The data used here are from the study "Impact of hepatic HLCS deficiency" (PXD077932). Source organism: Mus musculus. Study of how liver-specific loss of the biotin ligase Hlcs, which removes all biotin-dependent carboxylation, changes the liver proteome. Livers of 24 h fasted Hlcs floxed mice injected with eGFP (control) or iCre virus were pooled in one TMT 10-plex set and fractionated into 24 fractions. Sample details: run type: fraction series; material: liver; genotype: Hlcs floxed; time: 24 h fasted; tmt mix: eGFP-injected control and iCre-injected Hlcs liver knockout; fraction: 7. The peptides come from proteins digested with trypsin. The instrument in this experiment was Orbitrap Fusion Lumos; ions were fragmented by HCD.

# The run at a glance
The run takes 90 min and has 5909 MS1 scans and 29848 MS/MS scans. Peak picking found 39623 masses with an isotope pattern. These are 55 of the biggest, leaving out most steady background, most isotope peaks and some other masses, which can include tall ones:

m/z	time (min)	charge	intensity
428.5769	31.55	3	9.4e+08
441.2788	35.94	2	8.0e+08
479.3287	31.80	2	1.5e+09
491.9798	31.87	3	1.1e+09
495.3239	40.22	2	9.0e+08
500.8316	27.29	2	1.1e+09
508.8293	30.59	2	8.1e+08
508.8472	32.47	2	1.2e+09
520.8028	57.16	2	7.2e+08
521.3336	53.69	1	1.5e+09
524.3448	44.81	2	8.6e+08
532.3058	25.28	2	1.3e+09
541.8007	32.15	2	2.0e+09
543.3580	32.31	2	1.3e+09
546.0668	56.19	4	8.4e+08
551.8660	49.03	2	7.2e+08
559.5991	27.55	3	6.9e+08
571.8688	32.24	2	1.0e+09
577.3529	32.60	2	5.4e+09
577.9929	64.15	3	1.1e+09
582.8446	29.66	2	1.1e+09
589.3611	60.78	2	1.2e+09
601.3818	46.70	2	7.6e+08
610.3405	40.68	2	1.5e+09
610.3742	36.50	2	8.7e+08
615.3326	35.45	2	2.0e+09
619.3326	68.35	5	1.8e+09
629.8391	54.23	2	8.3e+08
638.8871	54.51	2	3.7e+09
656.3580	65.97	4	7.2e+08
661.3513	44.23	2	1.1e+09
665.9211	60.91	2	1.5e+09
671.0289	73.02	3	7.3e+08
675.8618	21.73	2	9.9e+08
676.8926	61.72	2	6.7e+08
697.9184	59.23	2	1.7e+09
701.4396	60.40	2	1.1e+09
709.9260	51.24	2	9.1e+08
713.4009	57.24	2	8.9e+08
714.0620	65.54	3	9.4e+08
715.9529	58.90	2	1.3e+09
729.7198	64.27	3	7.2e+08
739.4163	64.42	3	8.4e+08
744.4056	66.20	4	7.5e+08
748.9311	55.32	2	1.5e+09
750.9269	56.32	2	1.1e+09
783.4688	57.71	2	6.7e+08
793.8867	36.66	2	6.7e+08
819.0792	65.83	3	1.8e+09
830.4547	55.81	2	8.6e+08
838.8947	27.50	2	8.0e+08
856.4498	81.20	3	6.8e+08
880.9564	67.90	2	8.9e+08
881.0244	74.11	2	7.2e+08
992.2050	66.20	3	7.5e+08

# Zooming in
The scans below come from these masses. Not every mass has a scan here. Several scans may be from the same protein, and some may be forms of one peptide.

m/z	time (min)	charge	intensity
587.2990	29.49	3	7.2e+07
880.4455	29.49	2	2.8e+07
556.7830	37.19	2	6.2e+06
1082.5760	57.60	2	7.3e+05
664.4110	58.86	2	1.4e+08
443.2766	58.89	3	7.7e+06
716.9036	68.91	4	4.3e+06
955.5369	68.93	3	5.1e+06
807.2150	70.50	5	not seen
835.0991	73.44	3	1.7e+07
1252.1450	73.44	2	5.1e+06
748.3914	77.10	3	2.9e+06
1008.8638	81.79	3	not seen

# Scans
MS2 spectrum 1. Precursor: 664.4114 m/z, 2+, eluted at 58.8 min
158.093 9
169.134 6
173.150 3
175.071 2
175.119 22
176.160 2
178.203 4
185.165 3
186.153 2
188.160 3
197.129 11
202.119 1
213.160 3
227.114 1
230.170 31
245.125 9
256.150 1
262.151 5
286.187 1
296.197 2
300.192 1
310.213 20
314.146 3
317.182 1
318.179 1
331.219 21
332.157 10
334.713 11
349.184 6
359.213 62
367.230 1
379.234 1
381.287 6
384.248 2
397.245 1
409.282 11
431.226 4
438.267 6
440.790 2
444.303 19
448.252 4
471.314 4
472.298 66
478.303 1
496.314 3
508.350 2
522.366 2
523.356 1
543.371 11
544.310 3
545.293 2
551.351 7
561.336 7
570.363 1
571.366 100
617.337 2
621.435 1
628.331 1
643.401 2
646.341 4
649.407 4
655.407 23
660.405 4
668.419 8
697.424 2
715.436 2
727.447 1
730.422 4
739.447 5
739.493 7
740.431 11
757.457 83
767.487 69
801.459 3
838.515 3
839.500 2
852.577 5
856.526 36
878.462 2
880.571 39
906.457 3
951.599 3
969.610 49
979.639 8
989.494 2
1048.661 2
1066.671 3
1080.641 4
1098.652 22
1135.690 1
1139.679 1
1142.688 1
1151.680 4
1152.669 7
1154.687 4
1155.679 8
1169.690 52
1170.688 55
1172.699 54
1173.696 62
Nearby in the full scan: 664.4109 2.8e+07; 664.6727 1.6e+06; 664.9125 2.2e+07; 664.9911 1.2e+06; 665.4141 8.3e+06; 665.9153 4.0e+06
Peaks accounted for: 158.093: y1-NH3; 169.134: int(VP-CO); 175.071: int(SS); 175.119: y1; 185.165: int(IV-CO); 197.129: int(VP); 213.160: int(IV); 230.170: intact tag; 245.125: y2-NH3; 262.151: y2; 296.197: int(VPV); 300.192: int(LVS); 310.213: int(IVP); 331.219: a1; 332.157: y3-NH3; 349.184: y3; 359.213: b1; 379.234: y7++; 409.282: int(IVPV); 431.226: y4-NH3; 444.303: a2; 448.252: y4; 472.298: b2; 496.314: int(PVLVS); 543.371: a3; 544.310: y5-NH3; 561.336: y5; 571.366: b3; 655.407: parent-H2O++; 660.405: y6; 668.419: b4; 739.447: y7-H2O; 739.493: a5; 740.431: y7-NH3; 757.457: y7; 767.487: b5; 838.515: y8-H2O; 839.500: y8-NH3; 852.577: a6; 856.526: y8; 880.571: b6; 951.599: y9-H2O; 969.610: y9; 979.639: b7; 1048.661: b8-H2O; 1066.671: b8; 1135.690: b9-H2O
Sequence: [TMT6plex]-EIVPVLVSSR
Probability correct: 99%
Source protein: Acetyl-CoA acetyltransferase, cytosolic (Acat2, Q8CAY6)

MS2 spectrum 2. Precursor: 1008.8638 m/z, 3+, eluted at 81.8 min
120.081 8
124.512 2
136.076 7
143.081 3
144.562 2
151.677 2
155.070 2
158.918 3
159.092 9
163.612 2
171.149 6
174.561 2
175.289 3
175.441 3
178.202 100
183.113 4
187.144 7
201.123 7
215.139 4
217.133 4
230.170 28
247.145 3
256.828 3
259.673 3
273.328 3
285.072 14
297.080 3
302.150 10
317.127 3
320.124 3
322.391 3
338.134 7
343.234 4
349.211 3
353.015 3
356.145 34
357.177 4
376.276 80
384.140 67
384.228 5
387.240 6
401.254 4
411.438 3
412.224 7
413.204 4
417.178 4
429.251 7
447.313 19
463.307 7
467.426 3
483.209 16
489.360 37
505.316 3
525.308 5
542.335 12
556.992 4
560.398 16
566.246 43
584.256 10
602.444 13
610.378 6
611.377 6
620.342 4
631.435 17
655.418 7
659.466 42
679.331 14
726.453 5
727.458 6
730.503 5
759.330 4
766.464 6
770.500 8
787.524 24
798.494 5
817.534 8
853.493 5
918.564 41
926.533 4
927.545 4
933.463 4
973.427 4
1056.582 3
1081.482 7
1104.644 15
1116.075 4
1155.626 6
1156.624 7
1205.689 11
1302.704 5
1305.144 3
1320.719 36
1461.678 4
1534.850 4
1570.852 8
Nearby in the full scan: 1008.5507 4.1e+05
Peaks accounted for: 120.081: immonium F; 136.076: immonium Y; 159.092: immonium W; 230.170: intact tag; 376.276: y1; 447.313: y2; 560.398: y3; 631.435: y4; 730.503: y5; 759.330: b7; 817.534: y6; 973.427: b9
Sequence: AGWSLEDVDLFEINEAYAALSVAIAK[TMT6plex]
Probability correct: 90%
Source protein: a variant or close relative of Acetyl-CoA acetyltransferase, cytosolic (Acat2, Q8CAY6)

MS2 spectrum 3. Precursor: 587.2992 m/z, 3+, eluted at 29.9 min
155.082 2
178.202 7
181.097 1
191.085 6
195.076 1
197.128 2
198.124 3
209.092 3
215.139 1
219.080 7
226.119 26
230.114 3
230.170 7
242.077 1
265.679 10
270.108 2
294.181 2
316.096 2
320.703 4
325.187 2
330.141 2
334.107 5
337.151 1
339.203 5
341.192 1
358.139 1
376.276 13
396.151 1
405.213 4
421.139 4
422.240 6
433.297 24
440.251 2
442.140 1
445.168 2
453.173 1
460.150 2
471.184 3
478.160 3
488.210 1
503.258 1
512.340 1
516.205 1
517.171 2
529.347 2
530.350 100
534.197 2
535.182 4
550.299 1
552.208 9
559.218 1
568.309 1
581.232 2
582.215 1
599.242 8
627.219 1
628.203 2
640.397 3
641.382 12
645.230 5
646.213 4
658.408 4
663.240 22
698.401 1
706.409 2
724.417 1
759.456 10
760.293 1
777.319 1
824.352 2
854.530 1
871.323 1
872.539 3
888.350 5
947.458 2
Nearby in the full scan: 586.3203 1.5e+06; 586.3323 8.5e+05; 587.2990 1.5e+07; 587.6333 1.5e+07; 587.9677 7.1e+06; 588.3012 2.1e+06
Peaks accounted for: 155.082: b2-CH4SO; 191.085: a2; 197.128: int(LT-H2O); 198.124: int(QP-CO); 215.139: int(LT); 219.080: b2; 226.119: int(QP); 230.114: int(TQ); 230.170: intact tag; 265.679: y3++; 270.108: b3-CH4SO; 316.096: b3-H2O; 330.141: int(SGGQ); 334.107: b3; 339.203: int(PQL); 376.276: y1; 421.139: b4; 433.297: y2; 440.251: int(PQLT); 460.150: b5-H2O; 471.184: b6-CH4SO; 478.160: b5; 512.340: y3-H2O; 517.171: b6-H2O; 530.350: y3; 535.182: b6; 568.309: int(PQLTQ); 599.242: b7-CH4SO; 640.397: y4-H2O; 641.382: y4-NH3; 645.230: b7-H2O; 646.213: b7-NH3; 658.408: y4; 663.240: b7; 759.456: y5; 760.293: b8; 824.352: b9-CH4SO; 854.530: y6-H2O; 871.323: b9-NH3; 872.539: y6; 888.350: b9
Sequence: M[Oxidation]ADSGGQPQLTQPGK[TMT6plex]
Probability correct: 99%
Source protein: Protein NDRG2 (Ndrg2, Q9QYG0)

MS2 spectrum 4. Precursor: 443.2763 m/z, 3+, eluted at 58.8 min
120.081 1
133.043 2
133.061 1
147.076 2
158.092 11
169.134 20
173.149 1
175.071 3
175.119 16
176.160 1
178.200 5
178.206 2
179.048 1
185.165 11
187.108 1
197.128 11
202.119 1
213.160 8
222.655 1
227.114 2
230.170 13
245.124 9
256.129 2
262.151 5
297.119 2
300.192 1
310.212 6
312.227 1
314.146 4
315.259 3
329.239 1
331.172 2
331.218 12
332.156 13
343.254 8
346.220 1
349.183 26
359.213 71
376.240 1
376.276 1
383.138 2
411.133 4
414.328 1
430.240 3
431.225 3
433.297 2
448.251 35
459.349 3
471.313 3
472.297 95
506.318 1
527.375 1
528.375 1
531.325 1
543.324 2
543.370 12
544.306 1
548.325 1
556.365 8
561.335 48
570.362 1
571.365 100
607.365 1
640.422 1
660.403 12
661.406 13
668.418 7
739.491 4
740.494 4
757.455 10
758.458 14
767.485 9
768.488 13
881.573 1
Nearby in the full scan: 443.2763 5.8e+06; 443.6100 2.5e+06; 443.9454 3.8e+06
The same neutral mass as scan 1, at another charge and at about the same time. Shared peaks include scan 1's b5, y1, y2, y3, y4, y5, y6 and y7.
Peaks accounted for: 147.076: int(SS-CO); 158.092: y1-NH3; 169.134: int(VP-CO); 175.071: int(SS); 175.119: y1; 185.165: int(IV-CO); 187.108: int(VS); 197.128: int(VP); 213.160: int(IV); 230.170: intact tag; 245.124: y2-NH3; 262.151: y2; 300.192: int(LVS); 310.212: int(IVP); 312.227: int(VLV); 331.172: y3-H2O; 331.218: a1; 332.156: y3-NH3; 349.183: y3; 359.213: b1; 430.240: y4-H2O; 431.225: y4-NH3; 448.251: y4; 472.297: b2; 543.324: y5-H2O; 543.370: a3; 544.306: y5-NH3; 561.335: y5; 571.365: b3; 640.422: a4; 660.403: y6; 668.418: b4; 739.491: a5; 757.455: y7; 767.485: b5
Sequence: [TMT6plex]-EIVPVLVSSR
Probability correct: 99%
Source protein: Acetyl-CoA acetyltransferase, cytosolic (Acat2, Q8CAY6)

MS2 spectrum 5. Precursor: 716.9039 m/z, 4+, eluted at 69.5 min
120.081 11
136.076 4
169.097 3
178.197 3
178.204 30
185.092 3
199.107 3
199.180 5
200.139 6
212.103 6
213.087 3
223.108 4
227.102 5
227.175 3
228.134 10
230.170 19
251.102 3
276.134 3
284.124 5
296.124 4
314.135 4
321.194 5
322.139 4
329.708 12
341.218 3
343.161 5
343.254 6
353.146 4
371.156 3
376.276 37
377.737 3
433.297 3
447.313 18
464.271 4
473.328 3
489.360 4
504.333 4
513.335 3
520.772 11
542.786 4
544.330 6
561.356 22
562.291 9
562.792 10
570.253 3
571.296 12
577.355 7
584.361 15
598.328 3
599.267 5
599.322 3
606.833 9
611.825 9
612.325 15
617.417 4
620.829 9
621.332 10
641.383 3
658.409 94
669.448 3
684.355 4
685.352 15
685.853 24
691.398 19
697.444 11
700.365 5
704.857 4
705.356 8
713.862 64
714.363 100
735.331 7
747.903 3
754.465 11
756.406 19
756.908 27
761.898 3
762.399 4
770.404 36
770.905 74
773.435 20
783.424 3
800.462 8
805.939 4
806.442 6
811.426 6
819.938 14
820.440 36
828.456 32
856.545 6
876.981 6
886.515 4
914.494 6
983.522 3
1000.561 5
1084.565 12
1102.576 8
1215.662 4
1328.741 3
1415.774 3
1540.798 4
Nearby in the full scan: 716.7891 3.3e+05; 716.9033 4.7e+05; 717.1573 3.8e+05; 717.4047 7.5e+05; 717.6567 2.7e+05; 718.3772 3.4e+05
Peaks accounted for: 136.076: immonium Y; 185.092: int(PD-CO); 199.180: int(LI-CO); 200.139: int(LN-CO); 212.103: int(PN); 213.087: int(PD); 227.175: int(LI); 228.134: int(LN); 230.170: intact tag; 296.124: int(PDT-H2O); 314.135: int(PDT); 321.194: y4-NH3++; 329.708: y4++; 341.218: int(LIN); 343.161: int(NID); 376.276: y1; 447.313: y2; 464.271: b2; 520.772: b7++; 544.330: y3-NH3; 561.356: y3; 562.291: b8-H2O++; 562.792: b8-H2O++ 13C; 571.296: b8++; 577.355: b3; 599.267: int(PDTVEG); 611.825: b9-H2O++; 620.829: b9++; 621.332: b9++ 13C; 641.383: y4-NH3; 658.409: y4; 685.352: b10++; 685.853: b10++ 13C; 691.398: b4; 704.857: b11-H2O++; 713.862: b11++; 714.363: b11++ 13C; 756.406: y5-NH3; 770.404: b12++; 773.435: y5; 800.462: a5; 811.426: b5-NH3; 819.938: b13++; 828.456: b5; 886.515: y6; 1000.561: y7
Sequence: [TMT6plex]-YALNHPDTVEGLVLINIDPNAK[TMT6plex]
Probability correct: 99%
Source protein: Protein NDRG2 (Ndrg2, Q9QYG0)

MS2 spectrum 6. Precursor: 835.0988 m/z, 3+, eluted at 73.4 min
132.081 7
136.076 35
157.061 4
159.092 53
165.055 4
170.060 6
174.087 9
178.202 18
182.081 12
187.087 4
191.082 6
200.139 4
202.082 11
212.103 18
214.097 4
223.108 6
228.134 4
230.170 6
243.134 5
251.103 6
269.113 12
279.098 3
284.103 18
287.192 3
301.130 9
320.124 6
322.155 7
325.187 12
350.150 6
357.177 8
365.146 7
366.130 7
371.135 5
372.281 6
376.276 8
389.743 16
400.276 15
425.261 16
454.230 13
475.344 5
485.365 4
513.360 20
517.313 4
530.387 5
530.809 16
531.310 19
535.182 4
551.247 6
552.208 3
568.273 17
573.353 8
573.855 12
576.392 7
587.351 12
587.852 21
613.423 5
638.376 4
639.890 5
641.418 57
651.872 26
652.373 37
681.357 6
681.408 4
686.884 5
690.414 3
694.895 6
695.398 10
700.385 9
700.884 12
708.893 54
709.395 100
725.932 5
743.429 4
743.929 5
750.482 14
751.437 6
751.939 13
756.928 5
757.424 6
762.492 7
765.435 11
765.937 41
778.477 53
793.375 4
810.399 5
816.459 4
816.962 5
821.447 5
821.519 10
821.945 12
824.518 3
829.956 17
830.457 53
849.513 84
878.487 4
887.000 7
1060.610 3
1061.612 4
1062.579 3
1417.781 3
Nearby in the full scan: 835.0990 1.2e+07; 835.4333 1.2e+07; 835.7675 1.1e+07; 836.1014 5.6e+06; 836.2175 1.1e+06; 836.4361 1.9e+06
Peaks accounted for: 136.076: immonium Y; 159.092: immonium W; 174.087: int(NS-CO); 182.081: y1; 200.139: int(NL-CO); 202.082: int(NS); 212.103: int(PN); 228.134: int(NL); 230.170: intact tag; 243.134: int(LE); 251.103: y2-H2O; 269.113: y2; 287.192: b1; 301.130: int(WN); 322.155: int(YW-CO); 325.187: int(PNL); 350.150: int(YW); 357.177: int(NLE); 365.146: y3-H2O; 366.130: y3-NH3; 372.281: a2; 389.743: b5++; 400.276: b2; 425.261: b6++; 454.230: int(PNLE); 485.365: a3; 513.360: b3; 530.809: b8++; 531.310: b8++ 13C; 552.208: y4-NH3; 568.273: int(PNLEN); 587.351: b9++; 613.423: a4; 641.418: b4; 651.872: b10++; 652.373: b10++ 13C; 681.357: int(PNLENI); 700.385: b11-NH3++; 700.884: b11-NH3++ 13C; 708.893: b11++; 750.482: a5; 756.928: b12-NH3++; 757.424: b12-NH3++ 13C; 765.435: b12++; 778.477: b5; 821.447: b13-NH3++; 821.519: a6; 829.956: b13++; 849.513: b6; 1060.610: b8; 1061.612: b8 13C
Sequence: [TMT6plex]-GIIQHAPNLENIELYWNSY
Probability correct: 99%
Source protein: Protein NDRG2 (Ndrg2, Q9QYG0)

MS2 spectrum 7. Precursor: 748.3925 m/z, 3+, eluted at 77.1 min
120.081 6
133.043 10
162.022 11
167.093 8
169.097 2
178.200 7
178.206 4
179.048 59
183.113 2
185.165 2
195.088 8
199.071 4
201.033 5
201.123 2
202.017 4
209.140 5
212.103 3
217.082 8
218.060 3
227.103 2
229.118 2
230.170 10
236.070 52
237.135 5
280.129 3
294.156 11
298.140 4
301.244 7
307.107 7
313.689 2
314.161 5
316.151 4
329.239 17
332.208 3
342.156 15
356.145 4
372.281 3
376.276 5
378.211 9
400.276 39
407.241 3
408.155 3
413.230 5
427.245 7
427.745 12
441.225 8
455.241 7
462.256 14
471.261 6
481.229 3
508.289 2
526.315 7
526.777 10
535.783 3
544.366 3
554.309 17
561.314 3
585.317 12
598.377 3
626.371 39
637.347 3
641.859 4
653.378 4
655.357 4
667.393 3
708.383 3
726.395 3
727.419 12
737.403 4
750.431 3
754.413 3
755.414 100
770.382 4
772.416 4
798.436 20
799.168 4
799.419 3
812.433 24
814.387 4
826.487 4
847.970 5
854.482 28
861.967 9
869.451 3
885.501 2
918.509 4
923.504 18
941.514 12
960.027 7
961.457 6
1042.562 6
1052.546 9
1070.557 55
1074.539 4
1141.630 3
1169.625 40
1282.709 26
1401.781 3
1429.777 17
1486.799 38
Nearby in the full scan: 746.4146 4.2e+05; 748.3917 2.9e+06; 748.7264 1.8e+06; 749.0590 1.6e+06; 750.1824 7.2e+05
Peaks accounted for: 120.081: immonium F; 133.043: immonium C(cam); 167.093: int(GH-CO); 169.097: int(AP); 179.048: y1; 195.088: int(GH); 199.071: int(SE-H2O); 201.123: int(EV-CO); 209.140: int(HV-CO); 217.082: int(SE); 218.060: y2-H2O; 227.103: int(PE); 229.118: int(EV); 230.170: intact tag; 236.070: y2; 237.135: int(HV); 280.129: int(APE-H2O); 294.156: int(GHV); 298.140: int(APE); 301.244: a1; 307.107: y3; 316.151: int(EVS); 329.239: b1; 342.156: int(FGH); 356.145: int(PEE); 372.281: a2; 400.276: b2; 407.241: int(GHVL); 408.155: y4; 441.225: int(FGHV); 455.241: int(IFGH); 481.229: y9++; 598.377: a4; 626.371: b4; 727.419: a5; 737.403: b5-H2O; 755.414: b5; 812.433: b13++; 814.387: y8; 826.487: a6; 854.482: b6; 861.967: b14++; 918.509: b15++; 923.504: b7-H2O; 941.514: b7; 960.027: b16-H2O++; 961.457: y9; 1042.562: a8; 1052.546: b8-H2O; 1070.557: b8; 1074.539: y10; 1141.630: a9; 1169.625: b9; 1282.709: b10; 1401.781: a11; 1429.777: b11; 1486.799: b12
Sequence: [TMT6plex]-VAPEEVSEVIFGHVLTAGC[Carbamidomethyl]
Probability correct: 99%
Source protein: Acetyl-CoA acetyltransferase, cytosolic (Acat2, Q8CAY6)

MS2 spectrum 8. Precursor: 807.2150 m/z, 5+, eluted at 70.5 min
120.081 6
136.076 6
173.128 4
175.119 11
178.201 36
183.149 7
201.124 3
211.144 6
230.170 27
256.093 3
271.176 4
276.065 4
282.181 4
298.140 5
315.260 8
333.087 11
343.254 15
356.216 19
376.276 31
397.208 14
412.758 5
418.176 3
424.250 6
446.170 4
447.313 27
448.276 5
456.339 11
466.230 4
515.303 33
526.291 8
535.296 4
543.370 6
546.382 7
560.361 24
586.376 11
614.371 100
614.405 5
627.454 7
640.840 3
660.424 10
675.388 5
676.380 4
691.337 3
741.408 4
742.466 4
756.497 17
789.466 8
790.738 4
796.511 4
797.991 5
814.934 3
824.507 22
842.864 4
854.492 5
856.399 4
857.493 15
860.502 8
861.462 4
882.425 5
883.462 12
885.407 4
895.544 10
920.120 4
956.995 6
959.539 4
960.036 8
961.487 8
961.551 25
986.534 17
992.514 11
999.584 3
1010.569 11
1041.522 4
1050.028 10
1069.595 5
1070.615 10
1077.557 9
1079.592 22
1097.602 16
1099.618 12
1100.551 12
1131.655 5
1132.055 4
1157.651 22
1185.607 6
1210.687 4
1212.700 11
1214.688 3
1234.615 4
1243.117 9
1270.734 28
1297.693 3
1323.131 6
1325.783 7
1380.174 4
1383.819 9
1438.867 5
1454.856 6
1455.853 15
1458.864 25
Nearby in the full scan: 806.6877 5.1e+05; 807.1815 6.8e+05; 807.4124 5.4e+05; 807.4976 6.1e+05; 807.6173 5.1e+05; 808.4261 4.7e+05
Peaks accounted for: 120.081: immonium F; 136.076: immonium Y; 230.170: intact tag; 282.181: int(PLA); 333.087: int(C[Carbamidomethyl]DG); 376.276: y1; 397.208: int(PLAD); 446.170: int(LC[Carbamidomethyl]DG); 447.313: y2; 515.303: b3; 546.382: y3; 586.376: a4; 614.371: b4; 660.424: y4; 789.466: y5; 796.511: a6; 824.507: b6; 860.502: y6; 895.544: b7; 961.551: y7; 1010.569: b8; 1079.592: b9-H2O; 1097.602: b9; 1131.655: y9; 1210.687: b10; 1214.688: y10-CH4SO
Sequence: [TMT6plex]-VGEVPLADSILC[Carbamidomethyl]DGLTDAFHNYHM[Oxidation]GITAENVAK[TMT6plex]
Probability correct: 90%
Source protein: a variant or close relative of Acetyl-CoA acetyltransferase, cytosolic (Acat2, Q8CAY6)

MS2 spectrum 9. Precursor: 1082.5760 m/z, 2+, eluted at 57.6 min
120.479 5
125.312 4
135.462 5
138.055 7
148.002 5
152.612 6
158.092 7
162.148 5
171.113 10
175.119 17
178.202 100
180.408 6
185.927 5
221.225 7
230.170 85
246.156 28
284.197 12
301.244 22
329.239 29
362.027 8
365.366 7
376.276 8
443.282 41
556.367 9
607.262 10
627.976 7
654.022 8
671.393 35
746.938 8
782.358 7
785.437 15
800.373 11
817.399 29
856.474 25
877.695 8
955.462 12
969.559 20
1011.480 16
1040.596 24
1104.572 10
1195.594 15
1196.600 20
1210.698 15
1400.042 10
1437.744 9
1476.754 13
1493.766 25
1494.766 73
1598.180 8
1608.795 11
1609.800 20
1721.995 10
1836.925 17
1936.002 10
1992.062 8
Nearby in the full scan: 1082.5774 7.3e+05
Peaks accounted for: 158.092: y1-NH3; 171.113: int(LG); 175.119: y1; 230.170: intact tag; 301.244: a1; 329.239: b1; 443.282: b2; 556.367: b3; 607.262: y6; 671.393: b4; 785.437: b6; 800.373: y8-NH3; 817.399: y8; 856.474: b7; 969.559: b8; 1011.480: y10; 1040.596: b9; 1195.594: y12; 1196.600: y12 13C; 1210.698: b11; 1493.766: y16; 1608.795: y17; 1609.800: y17 13C
Sequence: [TMT6plex]-VNIDGGAIALGHPLGASGC[Carbamidomethyl]R
Probability correct: 99%
Source protein: Acetyl-CoA acetyltransferase, cytosolic (Acat2, Q8CAY6)

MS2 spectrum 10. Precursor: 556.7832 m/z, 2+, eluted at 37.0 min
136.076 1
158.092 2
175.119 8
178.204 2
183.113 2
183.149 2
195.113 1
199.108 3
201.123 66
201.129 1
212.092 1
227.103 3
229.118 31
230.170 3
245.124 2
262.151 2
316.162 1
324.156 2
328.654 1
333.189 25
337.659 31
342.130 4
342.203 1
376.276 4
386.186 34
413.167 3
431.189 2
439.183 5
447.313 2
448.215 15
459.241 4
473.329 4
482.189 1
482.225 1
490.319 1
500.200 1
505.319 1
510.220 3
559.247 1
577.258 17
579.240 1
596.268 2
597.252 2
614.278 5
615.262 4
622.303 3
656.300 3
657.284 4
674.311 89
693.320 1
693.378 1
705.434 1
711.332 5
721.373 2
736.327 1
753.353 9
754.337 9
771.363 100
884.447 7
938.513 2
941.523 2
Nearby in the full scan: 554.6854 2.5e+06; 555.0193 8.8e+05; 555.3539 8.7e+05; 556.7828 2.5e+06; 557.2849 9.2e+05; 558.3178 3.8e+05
Peaks accounted for: no assignments
Sequence: unassigned

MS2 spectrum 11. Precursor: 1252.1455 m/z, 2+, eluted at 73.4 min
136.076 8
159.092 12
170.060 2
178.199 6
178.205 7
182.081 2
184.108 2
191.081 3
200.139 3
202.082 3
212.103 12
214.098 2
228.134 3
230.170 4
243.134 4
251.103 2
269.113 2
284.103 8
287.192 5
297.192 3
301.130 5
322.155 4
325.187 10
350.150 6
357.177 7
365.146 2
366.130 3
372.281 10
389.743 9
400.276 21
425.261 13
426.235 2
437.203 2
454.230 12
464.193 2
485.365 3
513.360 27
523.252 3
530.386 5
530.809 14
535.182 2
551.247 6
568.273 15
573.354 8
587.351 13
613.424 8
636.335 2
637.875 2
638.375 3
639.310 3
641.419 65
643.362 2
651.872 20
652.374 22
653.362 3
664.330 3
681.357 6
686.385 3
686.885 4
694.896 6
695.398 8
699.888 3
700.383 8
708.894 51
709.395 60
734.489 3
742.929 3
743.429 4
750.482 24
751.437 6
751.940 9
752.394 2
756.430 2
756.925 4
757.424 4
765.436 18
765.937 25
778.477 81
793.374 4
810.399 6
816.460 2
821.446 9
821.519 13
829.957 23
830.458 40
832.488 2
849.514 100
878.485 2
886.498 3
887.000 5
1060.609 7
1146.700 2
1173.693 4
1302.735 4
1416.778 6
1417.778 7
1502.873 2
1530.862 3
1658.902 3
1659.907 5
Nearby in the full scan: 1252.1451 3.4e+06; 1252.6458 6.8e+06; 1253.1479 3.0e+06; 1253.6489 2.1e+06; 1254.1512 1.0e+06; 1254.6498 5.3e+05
The same neutral mass as scan 6, at another charge and at about the same time. Shared peaks include that scan's b8, b9++, b10++, b11++, b12++, b13++, y1 and y2.
Peaks accounted for: 136.076: immonium Y; 159.092: immonium W; 182.081: y1; 184.108: int(PN-CO); 200.139: int(NL-CO); 202.082: int(NS); 212.103: int(PN); 228.134: int(NL); 230.170: intact tag; 243.134: int(LE); 251.103: y2-H2O; 269.113: y2; 287.192: b1; 301.130: int(WN); 322.155: int(YW-CO); 325.187: int(PNL); 350.150: int(YW); 357.177: int(NLE); 365.146: y3-H2O; 366.130: y3-NH3; 372.281: a2; 400.276: b2; 454.230: int(PNLE); 464.193: int(YWN); 485.365: a3; 513.360: b3; 568.273: int(PNLEN); 587.351: b9++; 613.424: a4; 641.419: b4; 643.362: b10-NH3++; 651.872: b10++; 652.374: b10++ 13C; 681.357: int(PNLENI); 699.888: b11-H2O++; 700.383: b11-NH3++; 708.894: b11++; 709.395: b11++ 13C; 750.482: a5; 756.430: b12-H2O++; 756.925: b12-NH3++; 757.424: b12-NH3++ 13C; 765.436: b12++; 765.937: b12++ 13C; 778.477: b5; 821.446: b13-NH3++; 821.519: a6; 829.957: b13++; 830.458: b13++ 13C; 832.488: b6-NH3; 849.514: b6; 886.498: b14++; 887.000: b14++ 13C; 1060.609: b8; 1173.693: b9; 1302.735: b10; 1416.778: b11; 1417.778: b11 13C; 1658.902: b13; 1659.907: b13 13C
Sequence: [TMT6plex]-GIIQHAPNLENIELYWNSY
Probability correct: 99%
Source protein: Protein NDRG2 (Ndrg2, Q9QYG0)

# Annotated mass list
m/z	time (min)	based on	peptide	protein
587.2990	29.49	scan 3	M[Oxidation]ADSGGQPQLTQPGK[TMT6plex]	Ndrg2
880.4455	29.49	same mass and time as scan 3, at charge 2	M[Oxidation]ADSGGQPQLTQPGK[TMT6plex]	Ndrg2
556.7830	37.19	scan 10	unknown	-
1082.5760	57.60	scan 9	[TMT6plex]-VNIDGGAIALGHPLGASGC[Carbamidomethyl]R	Acat2
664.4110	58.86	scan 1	[TMT6plex]-EIVPVLVSSR	Acat2
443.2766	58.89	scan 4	[TMT6plex]-EIVPVLVSSR	Acat2
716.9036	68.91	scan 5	[TMT6plex]-YALNHPDTVEGLVLINIDPNAK[TMT6plex]	Ndrg2
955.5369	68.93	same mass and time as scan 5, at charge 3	[TMT6plex]-YALNHPDTVEGLVLINIDPNAK[TMT6plex]	Ndrg2
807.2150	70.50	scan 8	[TMT6plex]-VGEVPLADSILC[Carbamidomethyl]DGLTDAFHNYHM[Oxidation]GITAENVAK[TMT6plex]	a variant or close relative of Acat2
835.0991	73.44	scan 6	[TMT6plex]-GIIQHAPNLENIELYWNSY	Ndrg2
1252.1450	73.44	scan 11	[TMT6plex]-GIIQHAPNLENIELYWNSY	Ndrg2
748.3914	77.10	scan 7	[TMT6plex]-VAPEEVSEVIFGHVLTAGC[Carbamidomethyl]	Acat2
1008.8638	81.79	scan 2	AGWSLEDVDLFEINEAYAALSVAIAK[TMT6plex]	a variant or close relative of Acat2

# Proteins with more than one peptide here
- Scans 1, 2, 4, 7, 8 and 9: 5 peptides of Acetyl-CoA acetyltransferase, cytosolic (Acat2, Q8CAY6) or of its close relatives.
- Scans 3, 5, 6 and 11: 3 peptides of Protein NDRG2 (Ndrg2, Q9QYG0). These scans cover residues 155-176, 219-237 and 288-302 of its 371 residues.